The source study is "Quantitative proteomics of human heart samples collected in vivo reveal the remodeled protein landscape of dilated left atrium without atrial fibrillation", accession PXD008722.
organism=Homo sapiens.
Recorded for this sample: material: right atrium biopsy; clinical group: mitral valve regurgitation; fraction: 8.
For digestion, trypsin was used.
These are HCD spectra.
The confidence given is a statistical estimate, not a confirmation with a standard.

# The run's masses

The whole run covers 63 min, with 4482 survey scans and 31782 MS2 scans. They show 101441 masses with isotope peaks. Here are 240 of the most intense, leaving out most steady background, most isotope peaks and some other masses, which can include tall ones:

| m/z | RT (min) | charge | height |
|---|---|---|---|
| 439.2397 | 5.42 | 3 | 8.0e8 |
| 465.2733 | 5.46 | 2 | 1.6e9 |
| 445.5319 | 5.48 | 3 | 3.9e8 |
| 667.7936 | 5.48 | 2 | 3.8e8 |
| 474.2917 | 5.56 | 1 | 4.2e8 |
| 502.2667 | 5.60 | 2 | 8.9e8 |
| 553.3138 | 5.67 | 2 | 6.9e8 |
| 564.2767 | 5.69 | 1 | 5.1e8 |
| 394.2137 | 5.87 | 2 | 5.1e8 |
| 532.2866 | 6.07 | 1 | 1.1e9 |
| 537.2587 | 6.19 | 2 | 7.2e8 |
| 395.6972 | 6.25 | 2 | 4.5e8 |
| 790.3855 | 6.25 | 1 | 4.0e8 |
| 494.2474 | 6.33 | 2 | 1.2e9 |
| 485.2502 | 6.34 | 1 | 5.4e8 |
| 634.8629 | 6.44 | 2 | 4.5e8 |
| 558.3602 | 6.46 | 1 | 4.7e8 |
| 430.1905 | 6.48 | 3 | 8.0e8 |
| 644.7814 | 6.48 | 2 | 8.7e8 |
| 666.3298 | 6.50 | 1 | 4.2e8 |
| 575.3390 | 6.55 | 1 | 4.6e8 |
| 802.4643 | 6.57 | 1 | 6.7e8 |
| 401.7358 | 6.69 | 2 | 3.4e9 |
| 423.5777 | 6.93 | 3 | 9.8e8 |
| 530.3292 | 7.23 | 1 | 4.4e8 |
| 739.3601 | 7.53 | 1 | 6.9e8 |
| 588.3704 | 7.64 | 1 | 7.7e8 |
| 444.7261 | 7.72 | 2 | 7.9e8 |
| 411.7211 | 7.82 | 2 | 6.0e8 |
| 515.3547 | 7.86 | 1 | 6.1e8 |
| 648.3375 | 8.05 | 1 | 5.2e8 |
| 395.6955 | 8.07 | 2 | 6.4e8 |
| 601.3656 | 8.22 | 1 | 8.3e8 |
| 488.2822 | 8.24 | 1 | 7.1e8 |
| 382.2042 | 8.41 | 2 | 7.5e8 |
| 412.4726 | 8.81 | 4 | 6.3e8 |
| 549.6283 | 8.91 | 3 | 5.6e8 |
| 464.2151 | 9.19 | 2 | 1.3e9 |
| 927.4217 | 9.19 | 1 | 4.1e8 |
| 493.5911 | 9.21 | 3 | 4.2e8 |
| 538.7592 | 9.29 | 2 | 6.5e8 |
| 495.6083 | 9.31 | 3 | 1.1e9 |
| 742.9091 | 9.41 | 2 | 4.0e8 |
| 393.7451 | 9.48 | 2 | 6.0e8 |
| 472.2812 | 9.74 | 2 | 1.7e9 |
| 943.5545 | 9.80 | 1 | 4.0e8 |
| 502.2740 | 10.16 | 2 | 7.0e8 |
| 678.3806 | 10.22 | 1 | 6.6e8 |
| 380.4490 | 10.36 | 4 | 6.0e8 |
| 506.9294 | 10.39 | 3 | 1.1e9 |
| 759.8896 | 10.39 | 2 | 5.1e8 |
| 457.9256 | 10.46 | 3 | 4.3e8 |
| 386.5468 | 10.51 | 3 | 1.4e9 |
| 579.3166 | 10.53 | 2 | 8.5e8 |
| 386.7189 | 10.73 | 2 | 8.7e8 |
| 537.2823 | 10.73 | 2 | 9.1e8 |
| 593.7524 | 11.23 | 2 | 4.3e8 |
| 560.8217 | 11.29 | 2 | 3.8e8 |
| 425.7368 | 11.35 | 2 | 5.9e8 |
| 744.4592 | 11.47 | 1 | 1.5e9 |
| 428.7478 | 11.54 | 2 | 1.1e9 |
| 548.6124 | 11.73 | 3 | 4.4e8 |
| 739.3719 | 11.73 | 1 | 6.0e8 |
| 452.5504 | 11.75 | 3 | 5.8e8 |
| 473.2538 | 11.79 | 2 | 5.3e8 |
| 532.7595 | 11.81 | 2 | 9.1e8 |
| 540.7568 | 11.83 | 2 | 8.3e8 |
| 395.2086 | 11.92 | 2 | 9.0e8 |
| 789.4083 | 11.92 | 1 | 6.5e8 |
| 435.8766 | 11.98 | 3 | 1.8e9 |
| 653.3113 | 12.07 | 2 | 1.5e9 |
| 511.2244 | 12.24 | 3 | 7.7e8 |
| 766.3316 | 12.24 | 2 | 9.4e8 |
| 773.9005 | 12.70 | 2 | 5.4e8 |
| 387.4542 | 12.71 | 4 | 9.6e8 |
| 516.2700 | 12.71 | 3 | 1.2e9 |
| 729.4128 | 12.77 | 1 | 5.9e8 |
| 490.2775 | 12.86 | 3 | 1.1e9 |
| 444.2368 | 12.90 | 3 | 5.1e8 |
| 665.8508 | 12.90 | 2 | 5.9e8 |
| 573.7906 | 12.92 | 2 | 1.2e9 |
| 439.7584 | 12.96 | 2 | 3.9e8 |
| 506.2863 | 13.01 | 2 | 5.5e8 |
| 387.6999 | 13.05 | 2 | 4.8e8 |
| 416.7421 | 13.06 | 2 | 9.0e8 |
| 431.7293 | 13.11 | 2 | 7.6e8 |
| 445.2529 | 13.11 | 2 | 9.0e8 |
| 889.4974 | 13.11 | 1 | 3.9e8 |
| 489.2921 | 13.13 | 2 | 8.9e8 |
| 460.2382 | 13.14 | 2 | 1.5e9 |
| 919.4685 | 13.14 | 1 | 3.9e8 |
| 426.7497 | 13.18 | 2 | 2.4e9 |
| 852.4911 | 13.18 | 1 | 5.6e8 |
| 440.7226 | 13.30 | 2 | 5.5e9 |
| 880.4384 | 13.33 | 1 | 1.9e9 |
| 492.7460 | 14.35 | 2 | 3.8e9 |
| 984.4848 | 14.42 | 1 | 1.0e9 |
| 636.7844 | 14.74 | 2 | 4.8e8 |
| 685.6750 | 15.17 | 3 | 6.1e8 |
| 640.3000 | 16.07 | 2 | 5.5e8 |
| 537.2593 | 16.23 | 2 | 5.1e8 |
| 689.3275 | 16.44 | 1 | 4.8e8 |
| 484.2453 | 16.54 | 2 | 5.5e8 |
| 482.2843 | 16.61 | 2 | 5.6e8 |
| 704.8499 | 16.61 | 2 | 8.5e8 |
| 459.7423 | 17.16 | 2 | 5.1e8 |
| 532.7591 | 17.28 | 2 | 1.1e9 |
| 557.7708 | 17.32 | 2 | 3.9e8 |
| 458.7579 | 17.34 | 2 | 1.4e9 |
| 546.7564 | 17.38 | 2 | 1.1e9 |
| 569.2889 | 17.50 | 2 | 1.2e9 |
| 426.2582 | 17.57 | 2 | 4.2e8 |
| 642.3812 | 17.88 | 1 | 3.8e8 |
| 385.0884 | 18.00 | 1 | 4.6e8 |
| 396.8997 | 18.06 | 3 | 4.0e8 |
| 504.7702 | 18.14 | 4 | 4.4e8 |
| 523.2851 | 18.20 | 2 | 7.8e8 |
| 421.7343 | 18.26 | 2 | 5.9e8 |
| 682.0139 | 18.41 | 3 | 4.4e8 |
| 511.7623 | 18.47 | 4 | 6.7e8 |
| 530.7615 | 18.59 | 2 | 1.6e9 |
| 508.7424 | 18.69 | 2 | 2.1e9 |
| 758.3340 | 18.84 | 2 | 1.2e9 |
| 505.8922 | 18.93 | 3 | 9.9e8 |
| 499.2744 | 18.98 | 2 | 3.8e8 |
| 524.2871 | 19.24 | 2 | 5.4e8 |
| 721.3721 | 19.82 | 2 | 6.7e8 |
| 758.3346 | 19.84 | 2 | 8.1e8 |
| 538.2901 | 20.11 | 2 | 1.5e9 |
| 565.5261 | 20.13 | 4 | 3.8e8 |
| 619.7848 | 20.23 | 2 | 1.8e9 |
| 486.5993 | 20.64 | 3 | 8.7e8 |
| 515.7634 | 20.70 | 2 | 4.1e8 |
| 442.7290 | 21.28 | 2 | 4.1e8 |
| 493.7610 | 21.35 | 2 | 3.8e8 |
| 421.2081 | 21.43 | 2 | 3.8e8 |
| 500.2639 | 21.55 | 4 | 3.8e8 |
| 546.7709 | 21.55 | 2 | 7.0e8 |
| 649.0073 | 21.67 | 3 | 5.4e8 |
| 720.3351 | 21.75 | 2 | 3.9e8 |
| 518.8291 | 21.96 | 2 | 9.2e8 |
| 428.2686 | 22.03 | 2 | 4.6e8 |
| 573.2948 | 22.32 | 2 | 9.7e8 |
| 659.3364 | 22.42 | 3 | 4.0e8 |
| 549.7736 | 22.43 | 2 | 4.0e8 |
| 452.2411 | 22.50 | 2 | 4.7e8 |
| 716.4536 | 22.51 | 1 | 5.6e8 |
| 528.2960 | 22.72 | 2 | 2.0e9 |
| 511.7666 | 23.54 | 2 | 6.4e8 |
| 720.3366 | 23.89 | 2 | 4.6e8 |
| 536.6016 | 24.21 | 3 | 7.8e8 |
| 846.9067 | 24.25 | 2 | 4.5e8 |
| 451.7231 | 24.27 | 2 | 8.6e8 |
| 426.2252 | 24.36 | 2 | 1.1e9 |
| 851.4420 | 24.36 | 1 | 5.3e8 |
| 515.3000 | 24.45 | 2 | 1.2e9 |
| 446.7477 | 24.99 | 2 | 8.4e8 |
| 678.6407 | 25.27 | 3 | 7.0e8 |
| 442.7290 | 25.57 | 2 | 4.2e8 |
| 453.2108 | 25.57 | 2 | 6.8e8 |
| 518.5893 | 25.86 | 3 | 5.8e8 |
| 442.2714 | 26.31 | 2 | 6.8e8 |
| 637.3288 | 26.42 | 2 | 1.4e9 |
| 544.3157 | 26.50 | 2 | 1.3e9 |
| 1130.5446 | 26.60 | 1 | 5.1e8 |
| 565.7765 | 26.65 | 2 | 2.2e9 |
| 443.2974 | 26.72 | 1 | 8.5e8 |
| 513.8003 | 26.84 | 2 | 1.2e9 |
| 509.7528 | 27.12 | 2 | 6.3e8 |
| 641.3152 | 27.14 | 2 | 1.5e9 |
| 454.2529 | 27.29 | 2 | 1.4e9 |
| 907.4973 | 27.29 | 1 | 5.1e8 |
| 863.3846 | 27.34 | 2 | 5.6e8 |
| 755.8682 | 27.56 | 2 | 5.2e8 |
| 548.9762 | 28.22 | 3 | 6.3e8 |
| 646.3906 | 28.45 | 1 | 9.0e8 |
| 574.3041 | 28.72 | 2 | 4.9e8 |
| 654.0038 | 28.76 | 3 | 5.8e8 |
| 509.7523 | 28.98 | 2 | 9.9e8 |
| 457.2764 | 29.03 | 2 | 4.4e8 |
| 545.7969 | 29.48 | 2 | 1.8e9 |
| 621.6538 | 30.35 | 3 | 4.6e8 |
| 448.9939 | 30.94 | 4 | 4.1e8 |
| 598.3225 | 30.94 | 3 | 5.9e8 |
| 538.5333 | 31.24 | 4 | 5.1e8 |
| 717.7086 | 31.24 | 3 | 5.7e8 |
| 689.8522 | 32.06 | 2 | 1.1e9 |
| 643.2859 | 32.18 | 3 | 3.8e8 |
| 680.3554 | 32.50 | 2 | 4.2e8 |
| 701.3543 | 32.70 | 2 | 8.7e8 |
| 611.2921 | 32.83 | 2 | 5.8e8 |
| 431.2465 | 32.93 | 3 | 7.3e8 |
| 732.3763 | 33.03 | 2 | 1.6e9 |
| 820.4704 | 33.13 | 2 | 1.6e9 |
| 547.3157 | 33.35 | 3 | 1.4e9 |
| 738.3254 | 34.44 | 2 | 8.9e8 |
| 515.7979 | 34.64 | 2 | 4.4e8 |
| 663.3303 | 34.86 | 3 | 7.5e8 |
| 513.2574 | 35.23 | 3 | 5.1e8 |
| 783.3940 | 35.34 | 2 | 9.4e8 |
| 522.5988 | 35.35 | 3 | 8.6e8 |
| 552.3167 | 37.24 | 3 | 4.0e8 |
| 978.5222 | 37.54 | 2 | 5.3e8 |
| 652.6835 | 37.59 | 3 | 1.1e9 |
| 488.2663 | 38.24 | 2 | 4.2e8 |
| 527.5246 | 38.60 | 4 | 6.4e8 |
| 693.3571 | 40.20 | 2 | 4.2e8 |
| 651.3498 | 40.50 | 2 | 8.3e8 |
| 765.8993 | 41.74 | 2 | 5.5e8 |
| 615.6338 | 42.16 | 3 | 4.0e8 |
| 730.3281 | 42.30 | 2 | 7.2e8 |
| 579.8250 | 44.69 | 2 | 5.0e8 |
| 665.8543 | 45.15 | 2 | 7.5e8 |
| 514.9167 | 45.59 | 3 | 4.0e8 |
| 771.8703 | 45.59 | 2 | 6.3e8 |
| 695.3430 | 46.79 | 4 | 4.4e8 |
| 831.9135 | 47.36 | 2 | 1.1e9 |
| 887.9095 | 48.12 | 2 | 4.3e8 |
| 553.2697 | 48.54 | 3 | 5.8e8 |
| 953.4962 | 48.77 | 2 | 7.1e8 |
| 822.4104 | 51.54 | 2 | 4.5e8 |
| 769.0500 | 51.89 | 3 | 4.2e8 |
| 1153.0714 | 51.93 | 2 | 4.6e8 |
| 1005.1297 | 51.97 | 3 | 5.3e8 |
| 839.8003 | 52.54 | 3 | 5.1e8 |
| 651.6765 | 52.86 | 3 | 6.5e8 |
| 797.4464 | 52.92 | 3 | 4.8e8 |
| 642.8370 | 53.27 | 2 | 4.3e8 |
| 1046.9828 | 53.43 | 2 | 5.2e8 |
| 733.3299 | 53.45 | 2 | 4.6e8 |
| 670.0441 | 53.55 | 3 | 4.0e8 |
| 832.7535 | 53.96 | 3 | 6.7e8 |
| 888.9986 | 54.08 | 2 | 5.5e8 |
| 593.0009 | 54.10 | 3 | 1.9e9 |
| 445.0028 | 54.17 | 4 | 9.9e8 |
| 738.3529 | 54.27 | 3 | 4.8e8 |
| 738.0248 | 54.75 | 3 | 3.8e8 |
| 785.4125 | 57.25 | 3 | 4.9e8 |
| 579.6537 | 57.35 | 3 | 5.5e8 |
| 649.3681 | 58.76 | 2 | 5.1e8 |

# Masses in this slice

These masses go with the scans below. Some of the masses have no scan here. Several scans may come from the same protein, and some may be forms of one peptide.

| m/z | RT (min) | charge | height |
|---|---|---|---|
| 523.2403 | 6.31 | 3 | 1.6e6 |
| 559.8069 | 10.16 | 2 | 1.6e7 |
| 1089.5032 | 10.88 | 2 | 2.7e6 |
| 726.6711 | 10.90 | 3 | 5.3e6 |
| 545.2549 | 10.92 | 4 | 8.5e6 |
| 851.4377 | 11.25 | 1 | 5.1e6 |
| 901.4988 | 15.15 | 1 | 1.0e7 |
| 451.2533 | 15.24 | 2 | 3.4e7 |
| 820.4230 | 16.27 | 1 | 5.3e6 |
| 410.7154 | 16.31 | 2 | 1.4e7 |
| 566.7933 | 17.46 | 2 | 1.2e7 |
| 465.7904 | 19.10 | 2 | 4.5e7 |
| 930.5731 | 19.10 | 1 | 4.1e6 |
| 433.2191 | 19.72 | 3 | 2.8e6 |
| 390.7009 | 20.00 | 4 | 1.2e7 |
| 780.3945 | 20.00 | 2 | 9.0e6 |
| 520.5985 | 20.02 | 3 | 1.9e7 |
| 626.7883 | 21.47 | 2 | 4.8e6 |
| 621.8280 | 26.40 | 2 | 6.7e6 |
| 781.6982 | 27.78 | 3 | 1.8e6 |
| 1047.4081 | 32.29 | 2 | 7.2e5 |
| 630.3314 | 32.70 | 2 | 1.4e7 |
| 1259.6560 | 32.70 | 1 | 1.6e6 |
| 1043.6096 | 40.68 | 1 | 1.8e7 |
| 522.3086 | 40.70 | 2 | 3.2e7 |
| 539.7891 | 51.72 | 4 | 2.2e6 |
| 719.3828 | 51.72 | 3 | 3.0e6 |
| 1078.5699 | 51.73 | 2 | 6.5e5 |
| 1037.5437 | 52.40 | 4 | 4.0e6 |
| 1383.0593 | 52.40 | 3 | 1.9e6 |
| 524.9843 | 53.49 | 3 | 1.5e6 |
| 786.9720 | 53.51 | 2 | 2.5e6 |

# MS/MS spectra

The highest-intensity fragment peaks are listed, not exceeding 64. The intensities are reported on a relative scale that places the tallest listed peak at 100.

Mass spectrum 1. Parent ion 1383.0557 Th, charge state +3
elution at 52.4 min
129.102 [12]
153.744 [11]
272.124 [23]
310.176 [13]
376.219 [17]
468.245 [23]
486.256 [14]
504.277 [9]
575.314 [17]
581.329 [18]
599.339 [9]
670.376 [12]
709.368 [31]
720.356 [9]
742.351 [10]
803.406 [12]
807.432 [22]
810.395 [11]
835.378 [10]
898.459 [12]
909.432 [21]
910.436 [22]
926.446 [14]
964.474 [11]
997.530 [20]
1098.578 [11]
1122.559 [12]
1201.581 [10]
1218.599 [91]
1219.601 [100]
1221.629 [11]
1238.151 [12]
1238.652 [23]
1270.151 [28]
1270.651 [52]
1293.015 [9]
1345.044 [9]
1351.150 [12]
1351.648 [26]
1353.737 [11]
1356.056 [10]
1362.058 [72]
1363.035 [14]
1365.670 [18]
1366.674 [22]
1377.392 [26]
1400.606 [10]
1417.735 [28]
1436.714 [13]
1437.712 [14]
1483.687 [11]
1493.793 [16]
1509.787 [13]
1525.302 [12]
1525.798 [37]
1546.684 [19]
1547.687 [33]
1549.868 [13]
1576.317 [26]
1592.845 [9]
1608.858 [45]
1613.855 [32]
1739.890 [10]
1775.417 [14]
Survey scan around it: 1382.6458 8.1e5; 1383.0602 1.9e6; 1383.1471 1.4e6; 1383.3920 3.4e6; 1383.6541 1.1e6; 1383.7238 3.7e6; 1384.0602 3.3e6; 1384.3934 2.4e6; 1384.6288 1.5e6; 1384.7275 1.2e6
Labelled peaks: 129.102 is y1-H2O, 272.124 is b3, 376.219 is y3, 468.245 is b5-H2O, 486.256 is b5, 504.277 is y4, 575.314 is y5, 581.329 is b6-H2O, 599.339 is b6, 670.376 is b7, 709.368 is y12++, 807.432 is y14++, 898.459 is b9, 964.474 is y8, 997.530 is b10, 1098.578 is b11, 1221.629 is y22++, 1238.151 is y23-CH4SO++, 1238.652 is y23-CH4SO++ M+1, 1270.151 is y23++, 1270.651 is y23++ M+1, 1353.737 is y12-CH4SO, 1417.735 is y12, 1509.787 is b15, 1525.302 is y28++, 1525.798 is y28++ M+1, 1608.858 is b16, 1613.855 is y14
Peptide: DGVLTLANNVTPAKDVPPLSETEATPVPIKDM[Oxidation]EIAQTQK [0.90]

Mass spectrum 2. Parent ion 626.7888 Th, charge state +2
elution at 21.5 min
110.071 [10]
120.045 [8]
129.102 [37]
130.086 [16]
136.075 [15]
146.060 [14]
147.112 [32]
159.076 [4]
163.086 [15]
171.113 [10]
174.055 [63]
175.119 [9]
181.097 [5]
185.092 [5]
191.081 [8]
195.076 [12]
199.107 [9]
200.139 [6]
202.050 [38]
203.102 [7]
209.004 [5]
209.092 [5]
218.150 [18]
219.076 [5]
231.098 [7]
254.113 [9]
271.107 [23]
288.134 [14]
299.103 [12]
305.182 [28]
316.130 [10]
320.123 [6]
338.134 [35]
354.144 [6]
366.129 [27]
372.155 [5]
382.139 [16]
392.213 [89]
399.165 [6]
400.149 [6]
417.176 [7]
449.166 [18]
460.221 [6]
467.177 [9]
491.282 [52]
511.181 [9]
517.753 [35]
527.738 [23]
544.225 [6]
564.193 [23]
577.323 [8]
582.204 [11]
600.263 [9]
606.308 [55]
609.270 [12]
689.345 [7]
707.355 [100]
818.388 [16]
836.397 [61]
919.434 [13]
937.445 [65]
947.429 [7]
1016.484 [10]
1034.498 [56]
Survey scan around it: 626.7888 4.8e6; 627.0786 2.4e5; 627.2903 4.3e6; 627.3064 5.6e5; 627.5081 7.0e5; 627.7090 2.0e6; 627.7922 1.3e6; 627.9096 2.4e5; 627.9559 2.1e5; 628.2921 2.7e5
Labelled peaks: 129.102 is y1-H2O, 130.086 is y1-NH3, 147.112 is y1, 159.076 is internal-SA, 171.113 is internal-PT-CO, 181.097 is internal-PT-H2O, 191.081 is a1, 199.107 is internal-PT, 200.139 is y2-H2O, 203.102 is internal-TE-CO, 218.150 is y2, 231.098 is internal-TE, 288.134 is a2, 305.182 is y3, 316.130 is b2, 392.213 is y4, 399.165 is b3-H2O, 417.176 is b3, 460.221 is y9-H2O++, 491.282 is y5, 517.753 is y10++, 544.225 is internal-PTETD, 606.308 is y6, 689.345 is y7-H2O, 707.355 is y7, 818.388 is y8-H2O, 836.397 is y8, 919.434 is y9-H2O, 937.445 is y9, 1016.484 is y10-H2O, 1034.498 is y10
Peptide: W[Dioxidation]PTETDVSSAK [0.90]

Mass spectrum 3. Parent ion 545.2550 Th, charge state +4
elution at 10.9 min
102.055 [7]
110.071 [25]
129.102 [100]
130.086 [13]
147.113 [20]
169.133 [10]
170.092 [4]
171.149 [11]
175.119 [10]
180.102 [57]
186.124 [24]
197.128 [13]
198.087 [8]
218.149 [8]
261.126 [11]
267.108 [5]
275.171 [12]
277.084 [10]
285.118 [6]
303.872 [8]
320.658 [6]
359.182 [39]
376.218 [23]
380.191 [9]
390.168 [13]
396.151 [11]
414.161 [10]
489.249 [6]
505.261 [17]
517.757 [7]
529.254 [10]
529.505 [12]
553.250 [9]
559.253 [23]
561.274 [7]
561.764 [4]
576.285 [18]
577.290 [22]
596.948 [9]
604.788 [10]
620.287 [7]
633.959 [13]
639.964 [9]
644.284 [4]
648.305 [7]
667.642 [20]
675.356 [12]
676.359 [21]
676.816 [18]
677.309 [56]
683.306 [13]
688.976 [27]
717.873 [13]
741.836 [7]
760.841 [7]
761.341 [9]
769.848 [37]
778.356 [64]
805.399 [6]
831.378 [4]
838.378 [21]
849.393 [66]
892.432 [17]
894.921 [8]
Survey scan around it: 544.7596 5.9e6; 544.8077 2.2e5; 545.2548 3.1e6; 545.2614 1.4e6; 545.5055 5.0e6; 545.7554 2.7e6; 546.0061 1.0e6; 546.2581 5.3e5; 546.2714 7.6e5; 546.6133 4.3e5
Labelled peaks: 102.055 is immonium E, 110.071 is immonium H, 129.102 is y1-H2O, 130.086 is y1-NH3, 147.113 is y1, 180.102 is y4-NH3++, 186.124 is internal-GK, 197.128 is b2-CH4SO, 218.149 is y2, 261.126 is b2, 275.171 is y3, 277.084 is internal-M[Oxidation]E, 320.658 is b5++, 376.218 is y4, 380.191 is internal-ELH, 390.168 is b3, 489.249 is y10++, 505.261 is y5, 517.757 is y11++, 529.254 is precursor-CH4SO++++, 529.505 is precursor-CH4SO++++ M+1, 559.253 is y18+++, 561.274 is y12++, 596.948 is y19+++, 604.788 is y13++, 620.287 is y6, 639.964 is y20+++, 648.305 is y14++, 676.816 is y15++, 677.309 is y7, 688.976 is y21+++, 760.841 is y17-H2O++, 761.341 is y17-H2O++ M+1, 769.848 is y17++, 778.356 is y8, 831.378 is y9-H2O, 838.378 is y18++, 849.393 is y9, 894.921 is y19++
Peptide: LM[Oxidation]ELHGEGSSSGKATGDETGAK [0.99]

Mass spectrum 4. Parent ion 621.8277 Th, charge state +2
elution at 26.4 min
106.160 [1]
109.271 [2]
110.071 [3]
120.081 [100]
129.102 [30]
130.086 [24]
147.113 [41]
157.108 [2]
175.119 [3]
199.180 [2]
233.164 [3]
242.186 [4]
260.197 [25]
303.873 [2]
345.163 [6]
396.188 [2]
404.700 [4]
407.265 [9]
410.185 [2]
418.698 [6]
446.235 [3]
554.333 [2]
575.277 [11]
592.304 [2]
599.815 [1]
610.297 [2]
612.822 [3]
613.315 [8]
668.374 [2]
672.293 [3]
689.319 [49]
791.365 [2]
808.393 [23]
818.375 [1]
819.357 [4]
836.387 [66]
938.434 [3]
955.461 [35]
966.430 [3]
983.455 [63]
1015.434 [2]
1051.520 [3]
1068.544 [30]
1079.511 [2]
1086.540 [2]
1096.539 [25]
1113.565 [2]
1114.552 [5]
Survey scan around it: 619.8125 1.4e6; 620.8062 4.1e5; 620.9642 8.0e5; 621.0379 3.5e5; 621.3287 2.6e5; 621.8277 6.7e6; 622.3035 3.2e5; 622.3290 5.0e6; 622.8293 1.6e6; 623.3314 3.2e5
Labelled peaks: 120.081 is immonium F, 129.102 is y1-H2O, 130.086 is y1-NH3, 147.113 is y1, 242.186 is y2-H2O, 260.197 is y2, 345.163 is b6++, 407.265 is y3, 410.185 is b7-NH3++, 418.698 is b7++, 446.235 is b4, 554.333 is y4, 575.277 is b5, 612.822 is precursor-H2O++, 613.315 is precursor-NH3++, 668.374 is y5, 672.293 is b6-NH3, 689.319 is b6, 808.393 is a7, 818.375 is b7-H2O, 819.357 is b7-NH3, 836.387 is b7, 955.461 is a8, 966.430 is b8-NH3, 983.455 is b8, 1068.544 is a9, 1079.511 is b9-NH3, 1086.540 is y9, 1096.539 is b9
Peptide: RSTTENFFLK [0.99]

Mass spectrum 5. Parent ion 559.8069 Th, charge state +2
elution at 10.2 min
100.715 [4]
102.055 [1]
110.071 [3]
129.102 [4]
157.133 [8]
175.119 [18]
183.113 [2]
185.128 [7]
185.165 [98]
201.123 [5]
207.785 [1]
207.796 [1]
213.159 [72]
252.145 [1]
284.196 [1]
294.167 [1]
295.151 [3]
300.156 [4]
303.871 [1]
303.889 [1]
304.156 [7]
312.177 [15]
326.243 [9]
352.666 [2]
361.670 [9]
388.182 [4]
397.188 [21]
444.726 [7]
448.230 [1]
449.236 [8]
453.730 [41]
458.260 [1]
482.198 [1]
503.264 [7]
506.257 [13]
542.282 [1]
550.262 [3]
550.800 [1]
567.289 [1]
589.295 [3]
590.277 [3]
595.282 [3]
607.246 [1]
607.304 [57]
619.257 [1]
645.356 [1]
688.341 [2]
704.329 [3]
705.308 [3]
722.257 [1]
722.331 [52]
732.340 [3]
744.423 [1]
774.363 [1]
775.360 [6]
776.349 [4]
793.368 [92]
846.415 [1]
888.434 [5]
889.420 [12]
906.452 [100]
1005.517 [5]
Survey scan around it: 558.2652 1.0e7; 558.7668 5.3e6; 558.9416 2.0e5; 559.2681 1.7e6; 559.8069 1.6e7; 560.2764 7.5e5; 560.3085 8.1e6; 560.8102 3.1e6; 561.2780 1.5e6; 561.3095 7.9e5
Labelled peaks: 110.071 is immonium H, 157.133 is internal-IA-CO, 175.119 is y1, 185.128 is internal-IA, 185.165 is a2, 213.159 is b2, 284.196 is internal-VIA, 294.167 is y2-H2O, 295.151 is y2-NH3, 300.156 is internal-IAD, 304.156 is y5++, 312.177 is y2, 326.243 is b3, 352.666 is y6-H2O++, 361.670 is y6++, 388.182 is y7-H2O++, 397.188 is y7++, 444.726 is y8-H2O++, 449.236 is y3, 453.730 is y8++, 503.264 is y9++, 506.257 is y4, 550.800 is precursor-H2O++, 589.295 is y5-H2O, 590.277 is y5-NH3, 607.304 is y5, 705.308 is y6-NH3, 722.331 is y6, 775.360 is y7-H2O, 776.349 is y7-NH3, 793.368 is y7, 888.434 is y8-H2O, 889.420 is y8-NH3, 906.452 is y8, 1005.517 is y9
Peptide: LVIADTGHHR [0.99]

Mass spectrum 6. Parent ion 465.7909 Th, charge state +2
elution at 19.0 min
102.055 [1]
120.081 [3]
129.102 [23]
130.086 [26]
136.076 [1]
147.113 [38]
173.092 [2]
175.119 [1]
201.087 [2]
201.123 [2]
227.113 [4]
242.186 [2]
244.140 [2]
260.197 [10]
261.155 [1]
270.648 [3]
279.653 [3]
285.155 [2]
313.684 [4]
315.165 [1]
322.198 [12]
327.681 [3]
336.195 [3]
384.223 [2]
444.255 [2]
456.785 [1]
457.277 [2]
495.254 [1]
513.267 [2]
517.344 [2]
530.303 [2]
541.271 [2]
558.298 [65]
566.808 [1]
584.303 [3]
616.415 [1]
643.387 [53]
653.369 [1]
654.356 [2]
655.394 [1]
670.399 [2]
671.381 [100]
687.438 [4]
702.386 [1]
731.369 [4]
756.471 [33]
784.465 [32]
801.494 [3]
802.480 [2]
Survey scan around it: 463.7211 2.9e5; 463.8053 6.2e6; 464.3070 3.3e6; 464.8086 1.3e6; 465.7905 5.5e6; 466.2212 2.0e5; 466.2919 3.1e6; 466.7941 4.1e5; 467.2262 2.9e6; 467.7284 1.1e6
Labelled peaks: 129.102 is y1-H2O, 130.086 is y1-NH3, 147.113 is y1, 201.123 is internal-LS, 227.113 is b2-NH3, 242.186 is y2-H2O, 244.140 is b2, 260.197 is y2, 270.648 is b5-H2O++, 279.653 is b5++, 315.165 is internal-LSN, 327.681 is b6-NH3++, 336.195 is b6++, 384.223 is b7-NH3++, 444.255 is b4, 456.785 is precursor-H2O++, 457.277 is precursor-NH3++, 530.303 is a5, 541.271 is b5-NH3, 558.298 is b5, 643.387 is a6, 653.369 is b6-H2O, 654.356 is b6-NH3, 671.381 is b6, 687.438 is y6, 756.471 is a7, 784.465 is b7
Peptide: SRLSNLIK [0.99]

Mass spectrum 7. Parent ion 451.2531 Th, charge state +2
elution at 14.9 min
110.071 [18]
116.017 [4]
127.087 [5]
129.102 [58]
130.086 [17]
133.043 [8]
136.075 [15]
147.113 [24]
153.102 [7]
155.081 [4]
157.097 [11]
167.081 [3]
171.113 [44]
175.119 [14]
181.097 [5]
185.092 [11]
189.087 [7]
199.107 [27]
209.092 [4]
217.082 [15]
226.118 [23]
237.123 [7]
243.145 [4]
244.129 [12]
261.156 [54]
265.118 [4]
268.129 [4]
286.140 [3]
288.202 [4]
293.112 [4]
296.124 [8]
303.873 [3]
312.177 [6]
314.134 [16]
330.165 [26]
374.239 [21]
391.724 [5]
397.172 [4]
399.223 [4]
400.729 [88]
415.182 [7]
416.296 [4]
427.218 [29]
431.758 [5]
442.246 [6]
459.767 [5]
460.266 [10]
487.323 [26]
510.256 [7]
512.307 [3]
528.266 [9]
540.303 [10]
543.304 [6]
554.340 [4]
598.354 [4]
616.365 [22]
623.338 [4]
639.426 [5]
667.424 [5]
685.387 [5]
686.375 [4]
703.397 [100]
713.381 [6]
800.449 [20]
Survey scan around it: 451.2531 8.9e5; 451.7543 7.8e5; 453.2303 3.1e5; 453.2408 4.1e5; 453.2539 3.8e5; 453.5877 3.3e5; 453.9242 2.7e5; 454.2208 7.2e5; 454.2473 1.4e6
Labelled peaks: 129.102 is y1-H2O, 130.086 is y1-NH3, 147.113 is y1, 157.097 is internal-PS-CO, 167.081 is internal-PS-H2O, 171.113 is a2, 181.097 is b2-H2O, 185.092 is internal-PS, 189.087 is internal-SE-CO, 199.107 is b2, 217.082 is internal-SE, 243.145 is y2-H2O, 244.129 is y2-NH3, 261.156 is y2, 268.129 is b3-H2O, 286.140 is b3, 296.124 is internal-PSE-H2O, 314.134 is internal-PSE, 330.165 is internal-SEL, 374.239 is y3, 391.724 is y7-H2O++, 397.172 is b4-H2O, 400.729 is y7++, 415.182 is b4, 427.218 is internal-PSEL, 442.246 is precursor-H2O++, 487.323 is y4, 510.256 is b5-H2O, 528.266 is b5, 540.303 is internal-PSELI, 598.354 is y5-H2O, 616.365 is y5, 623.338 is b6-H2O, 685.387 is y6-H2O, 686.375 is y6-NH3, 703.397 is y6, 800.449 is y7
Peptide: TPSELINK [0.99]

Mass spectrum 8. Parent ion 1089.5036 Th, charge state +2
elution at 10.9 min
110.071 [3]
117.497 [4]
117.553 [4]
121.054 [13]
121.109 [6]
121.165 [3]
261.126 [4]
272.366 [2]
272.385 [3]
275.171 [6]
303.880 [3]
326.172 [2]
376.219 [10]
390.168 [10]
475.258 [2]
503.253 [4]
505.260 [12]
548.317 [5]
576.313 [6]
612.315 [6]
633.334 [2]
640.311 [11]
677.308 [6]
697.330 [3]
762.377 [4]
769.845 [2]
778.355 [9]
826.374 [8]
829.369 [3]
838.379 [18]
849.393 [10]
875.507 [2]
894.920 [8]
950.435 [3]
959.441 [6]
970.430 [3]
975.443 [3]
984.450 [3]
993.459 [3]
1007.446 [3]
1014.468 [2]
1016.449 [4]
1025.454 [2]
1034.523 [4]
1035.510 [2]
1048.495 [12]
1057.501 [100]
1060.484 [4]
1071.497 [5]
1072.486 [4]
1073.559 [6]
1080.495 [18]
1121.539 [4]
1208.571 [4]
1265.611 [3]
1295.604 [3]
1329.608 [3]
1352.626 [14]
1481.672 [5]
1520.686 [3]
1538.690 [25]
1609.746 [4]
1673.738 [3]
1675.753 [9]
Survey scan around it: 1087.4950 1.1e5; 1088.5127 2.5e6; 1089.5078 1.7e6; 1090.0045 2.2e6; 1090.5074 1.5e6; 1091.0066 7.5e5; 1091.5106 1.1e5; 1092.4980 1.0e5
The same neutral mass as scan 3, in a different charge state and at about the same time. Recurring here: that scan's y4, y5, y7, y8, y9, y17++, y18++ and y19++.
Labelled peaks: 110.071 is immonium H, 261.126 is b2, 275.171 is y3, 326.172 is b3-CH4SO, 376.219 is y4, 390.168 is b3, 475.258 is a4, 503.253 is b4, 505.260 is y5, 576.313 is b5-CH4SO, 612.315 is a5, 633.334 is b6-CH4SO, 640.311 is b5, 677.308 is y7, 697.330 is b6, 762.377 is b7-CH4SO, 769.845 is y17++, 778.355 is y8, 826.374 is b7, 829.369 is y18-H2O++, 838.379 is y18++, 849.393 is y9, 894.920 is y19++, 950.435 is y20-H2O++, 959.441 is y20++, 970.430 is b9, 993.459 is b10-CH4SO, 1007.446 is b21-H2O++, 1016.449 is b21++, 1057.501 is precursor-CH4SO++, 1080.495 is precursor-H2O++, 1121.539 is y12, 1208.571 is y13, 1265.611 is b13-CH4SO, 1295.604 is y14, 1329.608 is b13, 1352.626 is y15, 1481.672 is y16, 1520.686 is y17-H2O, 1538.690 is y17, 1609.746 is b17-CH4SO, 1673.738 is b17, 1675.753 is y18
Peptide: LM[Oxidation]ELHGEGSSSGKATGDETGAK [0.99]

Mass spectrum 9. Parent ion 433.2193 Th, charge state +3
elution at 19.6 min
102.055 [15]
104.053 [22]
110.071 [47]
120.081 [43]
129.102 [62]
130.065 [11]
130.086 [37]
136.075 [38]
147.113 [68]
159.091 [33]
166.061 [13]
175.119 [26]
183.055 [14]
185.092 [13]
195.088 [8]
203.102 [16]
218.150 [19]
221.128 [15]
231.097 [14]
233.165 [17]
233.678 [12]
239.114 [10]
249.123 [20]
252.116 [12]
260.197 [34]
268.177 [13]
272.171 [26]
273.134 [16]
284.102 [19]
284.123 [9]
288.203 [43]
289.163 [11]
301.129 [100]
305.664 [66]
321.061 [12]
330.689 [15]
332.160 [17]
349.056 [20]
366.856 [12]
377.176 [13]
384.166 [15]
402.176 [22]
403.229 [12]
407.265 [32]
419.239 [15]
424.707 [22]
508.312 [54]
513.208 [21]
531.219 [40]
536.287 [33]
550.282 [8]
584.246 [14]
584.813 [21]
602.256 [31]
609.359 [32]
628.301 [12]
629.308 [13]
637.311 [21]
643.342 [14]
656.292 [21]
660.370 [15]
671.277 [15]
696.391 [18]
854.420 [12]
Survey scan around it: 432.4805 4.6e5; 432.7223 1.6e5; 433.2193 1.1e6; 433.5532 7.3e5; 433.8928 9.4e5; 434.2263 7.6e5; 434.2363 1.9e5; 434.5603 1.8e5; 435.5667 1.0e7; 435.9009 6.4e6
Labelled peaks: 102.055 is immonium E, 110.071 is immonium H, 120.081 is immonium F, 129.102 is y1-H2O, 130.086 is y1-NH3, 136.075 is immonium Y, 147.113 is y1, 185.092 is internal-TT-H2O, 203.102 is internal-TT, 221.128 is internal-TF-CO, 231.097 is internal-TE, 239.114 is internal-HT, 249.123 is internal-TF, 260.197 is y2, 273.134 is a2, 301.129 is b2, 384.166 is b3-H2O, 402.176 is b3, 407.265 is y3, 508.312 is y4, 513.208 is b4-H2O, 531.219 is b4, 584.246 is b5-H2O, 602.256 is b5, 609.359 is y5, 671.277 is b6-H2O, 696.391 is y6
Peptide: YHTEASTTFIK [0.99]

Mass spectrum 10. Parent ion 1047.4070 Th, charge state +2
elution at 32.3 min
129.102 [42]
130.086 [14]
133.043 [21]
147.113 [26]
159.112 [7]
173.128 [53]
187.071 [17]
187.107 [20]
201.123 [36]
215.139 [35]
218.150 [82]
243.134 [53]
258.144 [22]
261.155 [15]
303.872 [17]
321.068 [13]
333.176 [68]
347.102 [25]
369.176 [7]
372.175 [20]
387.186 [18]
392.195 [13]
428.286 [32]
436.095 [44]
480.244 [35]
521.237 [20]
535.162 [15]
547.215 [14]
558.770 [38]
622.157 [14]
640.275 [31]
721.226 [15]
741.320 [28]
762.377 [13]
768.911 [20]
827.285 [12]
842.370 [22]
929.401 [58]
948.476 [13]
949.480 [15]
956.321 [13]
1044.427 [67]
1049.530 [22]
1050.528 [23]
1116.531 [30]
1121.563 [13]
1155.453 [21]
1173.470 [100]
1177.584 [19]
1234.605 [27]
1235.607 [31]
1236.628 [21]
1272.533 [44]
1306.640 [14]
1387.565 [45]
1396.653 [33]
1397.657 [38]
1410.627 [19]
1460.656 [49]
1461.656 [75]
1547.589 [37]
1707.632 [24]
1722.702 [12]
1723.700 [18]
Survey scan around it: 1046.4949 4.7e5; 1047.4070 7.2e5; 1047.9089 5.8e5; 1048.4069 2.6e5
Labelled peaks: 129.102 is y1-H2O, 130.086 is y1-NH3, 133.043 is immonium C(cam), 147.113 is y1, 173.128 is a2, 187.071 is internal-GE, 201.123 is b2, 218.150 is y2, 258.144 is b3, 321.068 is internal-C[Carbamidomethyl]C[Carbamidomethyl], 333.176 is y3, 347.102 is internal-GEC[Carbamidomethyl], 369.176 is b4-H2O, 387.186 is b4, 436.095 is internal-C[Carbamidomethyl]C[Carbamidomethyl]D, 480.244 is y4, 535.162 is internal-C[Carbamidomethyl]C[Carbamidomethyl]DV, 547.215 is b5, 640.275 is y5, 741.320 is y6, 842.370 is y7, 929.401 is y8, 1044.427 is y9, 1155.453 is y10-H2O, 1173.470 is y10, 1272.533 is y11, 1387.565 is y12, 1547.589 is y13, 1707.632 is y14
Peptide: SLGEC[Carbamidomethyl]C[Carbamidomethyl]DVEDSTTC[Carbamidomethyl]FN[Deamidated]AK [0.99]

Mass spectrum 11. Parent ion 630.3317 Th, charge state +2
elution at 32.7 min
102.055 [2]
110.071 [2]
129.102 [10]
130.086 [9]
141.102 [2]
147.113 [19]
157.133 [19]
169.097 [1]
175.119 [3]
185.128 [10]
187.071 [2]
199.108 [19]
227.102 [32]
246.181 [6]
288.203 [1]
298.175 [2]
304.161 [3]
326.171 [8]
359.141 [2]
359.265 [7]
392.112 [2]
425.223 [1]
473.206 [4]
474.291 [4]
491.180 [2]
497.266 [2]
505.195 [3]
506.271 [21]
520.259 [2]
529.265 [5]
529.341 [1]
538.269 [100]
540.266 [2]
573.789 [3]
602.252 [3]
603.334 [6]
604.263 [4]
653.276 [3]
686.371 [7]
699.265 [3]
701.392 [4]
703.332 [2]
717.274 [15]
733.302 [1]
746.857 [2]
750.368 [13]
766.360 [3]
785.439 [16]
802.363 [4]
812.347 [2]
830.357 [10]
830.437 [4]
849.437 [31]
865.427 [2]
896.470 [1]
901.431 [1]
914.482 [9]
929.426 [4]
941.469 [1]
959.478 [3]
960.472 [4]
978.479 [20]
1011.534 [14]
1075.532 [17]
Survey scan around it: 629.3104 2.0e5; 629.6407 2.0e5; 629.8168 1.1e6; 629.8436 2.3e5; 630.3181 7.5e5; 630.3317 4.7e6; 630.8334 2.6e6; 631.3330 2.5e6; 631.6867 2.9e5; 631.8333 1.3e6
Labelled peaks: 102.055 is immonium E, 129.102 is y1-H2O, 130.086 is y1-NH3, 141.102 is internal-AP-CO, 147.113 is y1, 157.133 is a2, 169.097 is internal-AP, 185.128 is b2, 199.108 is internal-PE-CO, 227.102 is internal-PE, 246.181 is y2, 326.171 is internal-PEV, 359.265 is y3, 392.112 is internal-M[Oxidation]ED, 425.223 is y7++, 473.206 is internal-PEVM[Oxidation], 474.291 is y4, 491.180 is internal-VM[Oxidation]ED, 505.195 is internal-EVM[Oxidation]E, 506.271 is y9-CH4SO++, 529.265 is y9-H2O++, 538.269 is y9++, 573.789 is y10++, 602.252 is internal-PEVM[Oxidation]E, 603.334 is y5, 686.371 is y6-CH4SO, 717.274 is internal-PEVM[Oxidation]ED, 750.368 is y6, 785.439 is y7-CH4SO, 849.437 is y7, 914.482 is y8-CH4SO, 960.472 is y8-H2O, 978.479 is y8, 1011.534 is y9-CH4SO, 1075.532 is y9
Peptide: LAPEVM[Oxidation]EDLVK [0.99]
Apparently also in the isolation window: EGLEEGDQILR, 2+, precursor 629.82. Ions: 175.119 is y1, 187.071 is b2, 288.203 is y2, 529.341 is y4, 701.392 is y6, 830.437 is y7, 959.478 is y8

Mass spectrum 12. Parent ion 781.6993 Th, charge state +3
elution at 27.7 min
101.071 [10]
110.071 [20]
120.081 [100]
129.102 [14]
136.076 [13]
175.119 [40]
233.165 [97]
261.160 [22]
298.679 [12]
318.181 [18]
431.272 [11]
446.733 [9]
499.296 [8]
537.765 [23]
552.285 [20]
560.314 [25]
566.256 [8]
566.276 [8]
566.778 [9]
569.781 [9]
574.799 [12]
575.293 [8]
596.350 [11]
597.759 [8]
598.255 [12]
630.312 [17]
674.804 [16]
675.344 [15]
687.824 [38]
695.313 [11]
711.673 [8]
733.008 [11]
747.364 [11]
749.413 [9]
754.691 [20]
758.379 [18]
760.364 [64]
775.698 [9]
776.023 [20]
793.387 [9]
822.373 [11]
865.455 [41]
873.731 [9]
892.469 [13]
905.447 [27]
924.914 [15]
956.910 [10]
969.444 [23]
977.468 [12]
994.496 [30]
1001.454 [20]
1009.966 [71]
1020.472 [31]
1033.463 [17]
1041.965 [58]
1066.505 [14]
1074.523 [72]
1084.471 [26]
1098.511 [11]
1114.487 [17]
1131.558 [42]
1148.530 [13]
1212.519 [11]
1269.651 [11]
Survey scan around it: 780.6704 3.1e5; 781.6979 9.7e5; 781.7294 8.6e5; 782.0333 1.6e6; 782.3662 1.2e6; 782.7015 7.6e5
Labelled peaks: 101.071 is immonium Q, 110.071 is immonium H, 120.081 is immonium F, 136.076 is immonium Y, 175.119 is y1, 233.165 is a2, 261.160 is b2, 318.181 is b3, 560.314 is y4, 566.276 is b9++, 566.778 is b9++ M+1, 597.759 is y9-H2O++, 598.255 is y9-NH3++, 630.312 is b10++, 675.344 is y5, 687.824 is b11++, 758.379 is y6-CH4SO, 760.364 is precursor-CH4SO+++, 775.698 is precursor-H2O+++, 776.023 is precursor-NH3+++, 822.373 is y6, 865.455 is b7, 905.447 is y7-CH4SO, 956.910 is b15++, 969.444 is y7, 977.468 is b8-NH3, 994.496 is b8, 1009.966 is y16-CH4SO++, 1020.472 is y8-CH4SO, 1033.463 is y16-NH3++, 1041.965 is y16++, 1066.505 is y17-CH4SO++, 1084.471 is y8, 1098.511 is y17++, 1131.558 is b9, 1148.530 is y9-CH4SO, 1212.519 is y9
Peptide: FLGLYRDEHQDFM[Oxidation]DEQKR [0.99]

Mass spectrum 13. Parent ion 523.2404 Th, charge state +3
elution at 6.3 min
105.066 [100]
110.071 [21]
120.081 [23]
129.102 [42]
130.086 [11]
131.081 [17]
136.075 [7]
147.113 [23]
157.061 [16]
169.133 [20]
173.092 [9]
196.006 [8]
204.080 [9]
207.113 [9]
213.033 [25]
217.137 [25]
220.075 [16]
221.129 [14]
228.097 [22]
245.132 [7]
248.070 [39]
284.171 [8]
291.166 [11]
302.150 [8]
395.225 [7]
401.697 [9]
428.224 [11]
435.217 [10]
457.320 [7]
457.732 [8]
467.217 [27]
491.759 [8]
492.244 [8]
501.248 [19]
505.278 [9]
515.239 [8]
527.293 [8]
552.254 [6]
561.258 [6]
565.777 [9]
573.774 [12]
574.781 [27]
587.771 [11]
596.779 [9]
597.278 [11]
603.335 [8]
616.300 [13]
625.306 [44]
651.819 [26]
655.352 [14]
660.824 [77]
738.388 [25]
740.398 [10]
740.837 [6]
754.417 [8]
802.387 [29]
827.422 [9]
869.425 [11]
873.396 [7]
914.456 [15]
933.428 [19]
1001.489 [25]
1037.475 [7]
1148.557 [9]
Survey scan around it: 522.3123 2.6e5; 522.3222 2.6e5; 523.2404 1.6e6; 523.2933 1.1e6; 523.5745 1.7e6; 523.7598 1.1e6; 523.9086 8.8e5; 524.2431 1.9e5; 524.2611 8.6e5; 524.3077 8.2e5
Labelled peaks: 110.071 is immonium H, 120.081 is immonium F, 129.102 is y1-H2O, 130.086 is y1-NH3, 136.075 is immonium Y, 147.113 is y1, 173.092 is internal-AT, 220.075 is a2, 248.070 is b2, 284.171 is y2, 457.732 is y7++, 492.244 is y8-H2O++, 501.248 is y8++, 565.777 is y9-H2O++, 574.781 is y9++, 603.335 is y4, 616.300 is y10-H2O++, 625.306 is y10++, 651.819 is y11-H2O++, 660.824 is y11++, 740.398 is y5, 740.837 is y12++, 827.422 is y6, 914.456 is y7, 1001.489 is y8, 1148.557 is y9
Peptide: SC[Carbamidomethyl]ATFSSSHRYHK [0.99]

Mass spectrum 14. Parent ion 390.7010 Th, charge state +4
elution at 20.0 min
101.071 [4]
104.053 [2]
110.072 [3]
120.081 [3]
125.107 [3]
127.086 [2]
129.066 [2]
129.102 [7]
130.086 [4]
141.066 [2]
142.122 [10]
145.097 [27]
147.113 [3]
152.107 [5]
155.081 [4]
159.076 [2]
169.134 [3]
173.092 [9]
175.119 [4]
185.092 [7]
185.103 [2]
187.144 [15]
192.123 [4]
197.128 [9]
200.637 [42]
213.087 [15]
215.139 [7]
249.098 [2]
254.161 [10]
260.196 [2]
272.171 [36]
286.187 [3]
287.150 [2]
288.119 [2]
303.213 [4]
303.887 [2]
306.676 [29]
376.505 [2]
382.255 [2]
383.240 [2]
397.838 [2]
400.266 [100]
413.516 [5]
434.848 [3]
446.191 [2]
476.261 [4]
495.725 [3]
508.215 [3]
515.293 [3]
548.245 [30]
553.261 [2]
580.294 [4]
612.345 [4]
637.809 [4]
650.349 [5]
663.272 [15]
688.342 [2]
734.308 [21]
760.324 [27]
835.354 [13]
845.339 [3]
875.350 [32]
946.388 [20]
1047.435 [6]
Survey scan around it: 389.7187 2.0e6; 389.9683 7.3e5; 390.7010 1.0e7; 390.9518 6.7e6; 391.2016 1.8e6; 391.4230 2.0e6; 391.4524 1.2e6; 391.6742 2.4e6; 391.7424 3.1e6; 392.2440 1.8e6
Labelled peaks: 120.081 is immonium F, 129.102 is y1-H2O, 130.086 is y1-NH3, 147.113 is y1, 187.144 is a2, 192.123 is y3-NH3++, 197.128 is b2-H2O, 200.637 is y3++, 215.139 is b2, 286.187 is y2-NH3, 288.119 is internal-TAD, 303.213 is y2, 306.676 is y5++, 382.255 is y3-H2O, 383.240 is y3-NH3, 400.266 is y3, 515.293 is y4, 548.245 is internal-DFRE, 580.294 is y9++, 612.345 is y5, 637.809 is y10++
Peptide: LTADFREDPDPRK [0.99]

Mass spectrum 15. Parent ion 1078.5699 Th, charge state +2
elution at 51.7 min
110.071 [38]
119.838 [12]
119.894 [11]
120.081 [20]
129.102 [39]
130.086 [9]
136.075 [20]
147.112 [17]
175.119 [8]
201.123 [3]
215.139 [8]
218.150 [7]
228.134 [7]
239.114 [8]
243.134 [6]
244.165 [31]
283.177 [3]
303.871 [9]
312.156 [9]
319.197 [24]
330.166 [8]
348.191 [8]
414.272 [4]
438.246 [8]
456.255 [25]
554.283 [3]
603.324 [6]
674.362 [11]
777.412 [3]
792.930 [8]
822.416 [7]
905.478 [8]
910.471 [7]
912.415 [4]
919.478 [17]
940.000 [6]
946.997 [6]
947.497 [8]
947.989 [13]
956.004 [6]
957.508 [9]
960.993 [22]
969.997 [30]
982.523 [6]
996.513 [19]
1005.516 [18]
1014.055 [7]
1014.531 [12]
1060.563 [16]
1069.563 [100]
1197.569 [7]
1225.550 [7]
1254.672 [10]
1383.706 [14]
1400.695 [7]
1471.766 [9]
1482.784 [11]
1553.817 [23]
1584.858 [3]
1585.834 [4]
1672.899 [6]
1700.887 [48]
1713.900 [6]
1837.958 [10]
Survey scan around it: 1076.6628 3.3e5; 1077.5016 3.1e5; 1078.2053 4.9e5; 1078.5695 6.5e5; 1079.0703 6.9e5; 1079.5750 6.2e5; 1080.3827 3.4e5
Labelled peaks: 110.071 is immonium H, 120.081 is immonium F, 129.102 is y1-H2O, 130.086 is y1-NH3, 147.112 is y1, 201.123 is y2-NH3, 215.139 is a2, 218.150 is y2, 228.134 is internal-NI, 239.114 is internal-HT, 243.134 is b2, 312.156 is b3-H2O, 319.197 is y3, 330.166 is b3, 438.246 is y4-H2O, 456.255 is y4, 554.283 is b5-H2O, 603.324 is y5, 674.362 is y6, 777.412 is b14++, 792.930 is y14++, 905.478 is y16-NH3++, 910.471 is b16-H2O++, 919.478 is b16++, 957.508 is y17++, 960.993 is b17-H2O++, 969.997 is b17++, 996.513 is b18-H2O++, 1005.516 is b18++, 1014.055 is y18++, 1069.563 is precursor-H2O++, 1254.672 is b11, 1383.706 is b12, 1471.766 is y13, 1482.784 is b13, 1553.817 is b14, 1584.858 is y14, 1672.899 is a15, 1700.887 is b15, 1713.900 is y15, 1837.958 is b16
Peptide: ELSIELANIRDEVAFHTAK [0.99]

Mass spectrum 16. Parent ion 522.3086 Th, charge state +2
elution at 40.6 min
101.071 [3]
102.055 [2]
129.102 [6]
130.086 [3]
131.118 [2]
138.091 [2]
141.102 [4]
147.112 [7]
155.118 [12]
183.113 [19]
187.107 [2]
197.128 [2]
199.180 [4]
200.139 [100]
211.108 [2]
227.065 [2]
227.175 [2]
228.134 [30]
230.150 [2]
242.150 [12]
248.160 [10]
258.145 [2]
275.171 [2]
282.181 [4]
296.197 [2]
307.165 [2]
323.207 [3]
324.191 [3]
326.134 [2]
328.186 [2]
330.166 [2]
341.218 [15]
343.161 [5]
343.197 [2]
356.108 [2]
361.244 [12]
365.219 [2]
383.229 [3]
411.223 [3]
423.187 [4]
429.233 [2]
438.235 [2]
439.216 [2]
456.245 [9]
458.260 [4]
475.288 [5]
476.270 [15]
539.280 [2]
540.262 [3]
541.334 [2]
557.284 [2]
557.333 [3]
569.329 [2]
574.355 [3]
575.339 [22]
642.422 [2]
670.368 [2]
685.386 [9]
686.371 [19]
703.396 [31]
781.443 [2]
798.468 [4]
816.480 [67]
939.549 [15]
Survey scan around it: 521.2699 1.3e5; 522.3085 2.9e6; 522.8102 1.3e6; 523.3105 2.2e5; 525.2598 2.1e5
Labelled peaks: 101.071 is immonium Q, 129.102 is y1-H2O, 130.086 is y1-NH3, 147.112 is y1, 199.180 is internal-LL-CO, 200.139 is a2, 211.108 is b2-NH3, 227.175 is internal-LL, 228.134 is b2, 230.150 is y2-H2O, 242.150 is internal-LQ, 248.160 is y2, 323.207 is b3-H2O, 324.191 is b3-NH3, 328.186 is internal-VDL, 330.166 is internal-DLT, 341.218 is b3, 343.161 is internal-QVD, 343.197 is y6-H2O++, 361.244 is y3, 429.233 is internal-VDLT, 456.245 is internal-LQVD, 458.260 is y4-H2O, 476.270 is y4, 557.333 is y5-H2O, 575.339 is y5, 685.386 is y6-H2O, 686.371 is y6-NH3, 703.396 is y6, 798.468 is y7-H2O, 816.480 is y7
Peptide: NLLQVDLTK [0.99]

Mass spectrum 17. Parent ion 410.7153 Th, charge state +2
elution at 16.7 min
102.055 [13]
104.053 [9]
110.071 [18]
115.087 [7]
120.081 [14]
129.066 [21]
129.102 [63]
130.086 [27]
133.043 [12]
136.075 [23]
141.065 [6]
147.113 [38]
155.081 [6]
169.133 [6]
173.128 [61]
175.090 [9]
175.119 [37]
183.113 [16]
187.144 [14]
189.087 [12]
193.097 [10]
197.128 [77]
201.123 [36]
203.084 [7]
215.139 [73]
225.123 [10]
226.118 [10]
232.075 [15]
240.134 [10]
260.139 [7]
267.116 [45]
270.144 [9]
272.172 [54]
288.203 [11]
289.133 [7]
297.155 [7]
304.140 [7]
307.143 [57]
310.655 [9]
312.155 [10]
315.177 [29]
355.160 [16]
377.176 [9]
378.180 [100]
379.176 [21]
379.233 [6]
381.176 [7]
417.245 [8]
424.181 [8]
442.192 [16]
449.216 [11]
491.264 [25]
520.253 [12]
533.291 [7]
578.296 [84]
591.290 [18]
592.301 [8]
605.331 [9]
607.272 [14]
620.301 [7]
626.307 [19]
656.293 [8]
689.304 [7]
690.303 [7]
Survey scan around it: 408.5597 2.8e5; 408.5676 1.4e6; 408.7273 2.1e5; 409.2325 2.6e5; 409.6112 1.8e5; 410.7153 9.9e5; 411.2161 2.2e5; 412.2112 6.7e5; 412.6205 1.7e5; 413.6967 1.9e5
Labelled peaks: 102.055 is a1, 129.102 is y1-H2O, 130.086 is y1-NH3, 133.043 is immonium C(cam), 147.113 is y1, 215.139 is a2, 225.123 is b2-H2O, 289.133 is y2-H2O, 307.143 is y2, 312.155 is b3-H2O, 378.180 is y3, 491.264 is y4, 578.296 is y5
Peptide: EISLAC[Carbamidomethyl]K [0.99]

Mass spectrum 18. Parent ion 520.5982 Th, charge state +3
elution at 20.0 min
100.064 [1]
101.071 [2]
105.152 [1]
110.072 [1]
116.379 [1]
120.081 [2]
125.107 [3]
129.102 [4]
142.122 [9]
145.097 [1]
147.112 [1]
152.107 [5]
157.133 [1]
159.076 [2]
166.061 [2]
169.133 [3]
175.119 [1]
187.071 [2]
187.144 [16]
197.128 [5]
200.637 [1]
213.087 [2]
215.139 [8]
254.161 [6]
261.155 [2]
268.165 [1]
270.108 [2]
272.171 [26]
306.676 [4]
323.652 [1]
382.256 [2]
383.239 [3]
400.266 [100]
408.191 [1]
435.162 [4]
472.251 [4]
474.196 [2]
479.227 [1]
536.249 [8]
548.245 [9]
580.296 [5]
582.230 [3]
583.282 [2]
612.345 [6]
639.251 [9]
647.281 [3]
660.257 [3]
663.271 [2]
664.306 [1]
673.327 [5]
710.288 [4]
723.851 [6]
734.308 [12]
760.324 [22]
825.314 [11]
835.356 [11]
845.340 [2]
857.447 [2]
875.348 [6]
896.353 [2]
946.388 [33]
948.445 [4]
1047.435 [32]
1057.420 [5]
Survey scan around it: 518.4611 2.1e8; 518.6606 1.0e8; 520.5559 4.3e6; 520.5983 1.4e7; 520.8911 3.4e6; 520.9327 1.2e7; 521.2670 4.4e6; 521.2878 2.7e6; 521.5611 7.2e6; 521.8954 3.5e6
Same neutral mass as scan 14, in a different charge state and at about the same time. Recurring here: that scan's b2, y1, y3, y3++, y5, y5++ and y9++.
Labelled peaks: 120.081 is immonium F, 129.102 is y1-H2O, 147.112 is y1, 187.144 is a2, 197.128 is b2-H2O, 200.637 is y3++, 215.139 is b2, 268.165 is b3-H2O, 306.676 is y5++, 382.256 is y3-H2O, 383.239 is y3-NH3, 400.266 is y3, 548.245 is internal-DFRE, 580.296 is y9++, 612.345 is y5, 673.327 is y11++, 723.851 is y12++, 948.445 is b8
Peptide: LTADFREDPDPRK [0.99]

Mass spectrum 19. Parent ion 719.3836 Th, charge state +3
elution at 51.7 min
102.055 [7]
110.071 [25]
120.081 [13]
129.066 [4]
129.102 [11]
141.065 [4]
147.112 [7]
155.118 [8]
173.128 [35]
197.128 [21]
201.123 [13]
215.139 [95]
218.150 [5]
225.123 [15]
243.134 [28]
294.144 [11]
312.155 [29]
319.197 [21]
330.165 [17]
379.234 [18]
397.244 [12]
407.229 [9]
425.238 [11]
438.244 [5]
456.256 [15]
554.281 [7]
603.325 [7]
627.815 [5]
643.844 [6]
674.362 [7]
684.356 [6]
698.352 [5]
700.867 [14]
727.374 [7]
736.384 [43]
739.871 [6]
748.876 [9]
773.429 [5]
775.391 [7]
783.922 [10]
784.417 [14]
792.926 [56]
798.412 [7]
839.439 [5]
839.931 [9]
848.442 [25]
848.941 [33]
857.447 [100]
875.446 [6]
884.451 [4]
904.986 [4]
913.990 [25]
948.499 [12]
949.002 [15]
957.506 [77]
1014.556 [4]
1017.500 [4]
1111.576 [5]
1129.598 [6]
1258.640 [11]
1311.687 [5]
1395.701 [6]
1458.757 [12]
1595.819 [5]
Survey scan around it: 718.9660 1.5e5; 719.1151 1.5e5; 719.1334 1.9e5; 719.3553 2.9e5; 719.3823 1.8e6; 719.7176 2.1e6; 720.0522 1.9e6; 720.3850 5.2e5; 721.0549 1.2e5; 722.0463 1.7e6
The same neutral mass as scan 15, in a different charge state and at about the same time. The peaks in common include that scan's y1, y2, y3, y4, y5, y6, y14++ and y17++.
Labelled peaks: 102.055 is a1, 110.071 is immonium H, 120.081 is immonium F, 129.102 is y1-H2O, 147.112 is y1, 201.123 is y2-NH3, 215.139 is a2, 218.150 is y2, 225.123 is b2-H2O, 243.134 is b2, 312.155 is b3-H2O, 319.197 is y3, 330.165 is b3, 425.238 is b4-H2O, 438.244 is y4-H2O, 456.256 is y4, 554.281 is b5-H2O, 603.325 is y5, 643.844 is y11++, 674.362 is y6, 700.867 is y12++, 727.374 is y13-H2O++, 736.384 is y13++, 773.429 is y7, 783.922 is y14-H2O++, 784.417 is y14-NH3++, 792.926 is y14++, 848.442 is y15-H2O++, 848.941 is y15-NH3++, 857.447 is y15++, 904.986 is y16-H2O++, 913.990 is y16++, 948.499 is y17-H2O++, 949.002 is y17-H2O++ M+1, 957.506 is y17++, 1017.500 is y9
Peptide: ELSIELANIRDEVAFHTAK [0.99]

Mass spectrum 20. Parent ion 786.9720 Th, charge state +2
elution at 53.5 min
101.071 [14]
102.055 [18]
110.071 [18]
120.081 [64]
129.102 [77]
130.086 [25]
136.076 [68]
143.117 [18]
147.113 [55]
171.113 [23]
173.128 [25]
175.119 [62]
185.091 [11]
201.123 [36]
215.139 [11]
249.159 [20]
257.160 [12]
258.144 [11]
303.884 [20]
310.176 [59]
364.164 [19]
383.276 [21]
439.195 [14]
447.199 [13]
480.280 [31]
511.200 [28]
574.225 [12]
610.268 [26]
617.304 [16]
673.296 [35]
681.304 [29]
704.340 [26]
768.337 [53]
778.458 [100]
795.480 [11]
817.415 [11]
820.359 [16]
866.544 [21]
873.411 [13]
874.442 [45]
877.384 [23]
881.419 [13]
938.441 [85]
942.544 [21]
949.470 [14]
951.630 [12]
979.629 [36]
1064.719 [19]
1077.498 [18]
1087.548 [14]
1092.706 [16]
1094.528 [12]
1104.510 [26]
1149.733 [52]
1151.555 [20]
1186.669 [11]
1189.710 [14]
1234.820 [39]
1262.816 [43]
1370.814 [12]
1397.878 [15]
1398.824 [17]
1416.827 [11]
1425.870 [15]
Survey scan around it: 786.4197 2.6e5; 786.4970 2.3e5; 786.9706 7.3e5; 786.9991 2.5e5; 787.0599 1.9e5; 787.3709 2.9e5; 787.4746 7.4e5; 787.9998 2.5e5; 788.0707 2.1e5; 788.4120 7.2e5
Labelled peaks: 101.071 is immonium Q, 120.081 is immonium F, 175.119 is y1, 257.160 is y2-NH3, 383.276 is b3, 778.458 is y6, 795.480 is b7, 942.544 is b8, 1186.669 is b10, 1398.824 is b12, 1416.827 is y12
Peptide: RILQAVNFPFLVR [0.99]

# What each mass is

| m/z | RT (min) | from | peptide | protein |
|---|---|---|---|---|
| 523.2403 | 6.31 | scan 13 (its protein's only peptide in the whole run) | SC[Carbamidomethyl]ATFSSSHRYHK | SEC31A (rests on one peptide) |
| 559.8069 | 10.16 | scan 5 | LVIADTGHHR | NHLRC2 |
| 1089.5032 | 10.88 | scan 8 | LM[Oxidation]ELHGEGSSSGKATGDETGAK | RPS3A |
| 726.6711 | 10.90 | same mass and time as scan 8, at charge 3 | LM[Oxidation]ELHGEGSSSGKATGDETGAK | RPS3A |
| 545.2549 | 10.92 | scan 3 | LM[Oxidation]ELHGEGSSSGKATGDETGAK | RPS3A |
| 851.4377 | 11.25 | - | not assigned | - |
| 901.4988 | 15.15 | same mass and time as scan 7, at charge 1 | TPSELINK | a variant or close relative of MAP4 |
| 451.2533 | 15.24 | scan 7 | TPSELINK | a variant or close relative of MAP4 |
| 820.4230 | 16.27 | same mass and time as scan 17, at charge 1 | EISLAC[Carbamidomethyl]K | a variant or close relative of MAP4 |
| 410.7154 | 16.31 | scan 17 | EISLAC[Carbamidomethyl]K | a variant or close relative of MAP4 |
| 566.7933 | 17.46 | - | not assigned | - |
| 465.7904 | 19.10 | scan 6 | SRLSNLIK | GC |
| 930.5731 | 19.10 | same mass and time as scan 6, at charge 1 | SRLSNLIK | GC |
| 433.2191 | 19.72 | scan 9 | YHTEASTTFIK | CDH19 |
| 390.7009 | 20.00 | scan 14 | LTADFREDPDPRK | GOT1 |
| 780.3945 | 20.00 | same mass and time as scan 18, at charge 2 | LTADFREDPDPRK | GOT1 |
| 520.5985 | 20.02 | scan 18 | LTADFREDPDPRK | GOT1 |
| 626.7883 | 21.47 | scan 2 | W[Dioxidation]PTETDVSSAK | MAP4 |
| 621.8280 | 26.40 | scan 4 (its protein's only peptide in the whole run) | RSTTENFFLK | RABGAP1 (rests on one peptide) |
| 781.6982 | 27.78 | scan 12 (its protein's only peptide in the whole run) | FLGLYRDEHQDFM[Oxidation]DEQKR | MRPS33 (rests on one peptide) |
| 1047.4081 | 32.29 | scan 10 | SLGEC[Carbamidomethyl]C[Carbamidomethyl]DVEDSTTC[Carbamidomethyl]FN[Deamidated]AK | GC |
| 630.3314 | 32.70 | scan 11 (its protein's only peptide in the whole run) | LAPEVM[Oxidation]EDLVK | VSNL1 (rests on one peptide) |
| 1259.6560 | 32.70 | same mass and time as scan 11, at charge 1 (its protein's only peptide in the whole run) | LAPEVM[Oxidation]EDLVK | VSNL1 (rests on one peptide) |
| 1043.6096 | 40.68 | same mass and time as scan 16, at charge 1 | NLLQVDLTK | PRKACB (or a close relative) |
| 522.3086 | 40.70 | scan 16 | NLLQVDLTK | PRKACB (or a close relative) |
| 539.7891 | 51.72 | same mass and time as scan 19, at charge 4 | ELSIELANIRDEVAFHTAK | MTUS2 |
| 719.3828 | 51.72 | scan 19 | ELSIELANIRDEVAFHTAK | MTUS2 |
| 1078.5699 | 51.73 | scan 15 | ELSIELANIRDEVAFHTAK | MTUS2 |
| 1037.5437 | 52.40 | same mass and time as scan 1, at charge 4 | DGVLTLANNVTPAKDVPPLSETEATPVPIKDM[Oxidation]EIAQTQK | MAP4 |
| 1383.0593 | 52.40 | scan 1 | DGVLTLANNVTPAKDVPPLSETEATPVPIKDM[Oxidation]EIAQTQK | MAP4 |
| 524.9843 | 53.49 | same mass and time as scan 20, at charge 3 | RILQAVNFPFLVR | PRKACB |
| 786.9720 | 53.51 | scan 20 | RILQAVNFPFLVR | PRKACB |

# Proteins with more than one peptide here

- Scans 1, 2, 7 and 17: 4 peptides of Microtubule-associated protein 4 (MAP4, P27816) or of its close relatives.
- Scans 6 and 10: 2 peptides of Vitamin D-binding protein (GC, P02774). These scans cover residues 231-238 and 371-388 of its 474 residues.
- Scans 16 and 20: 2 peptides of cAMP-dependent protein kinase catalytic subunit beta (PRKACB, P22694). These scans cover residues 94-106 and 272-280 of its 351 residues. 1 of the peptides could also come from a close relative.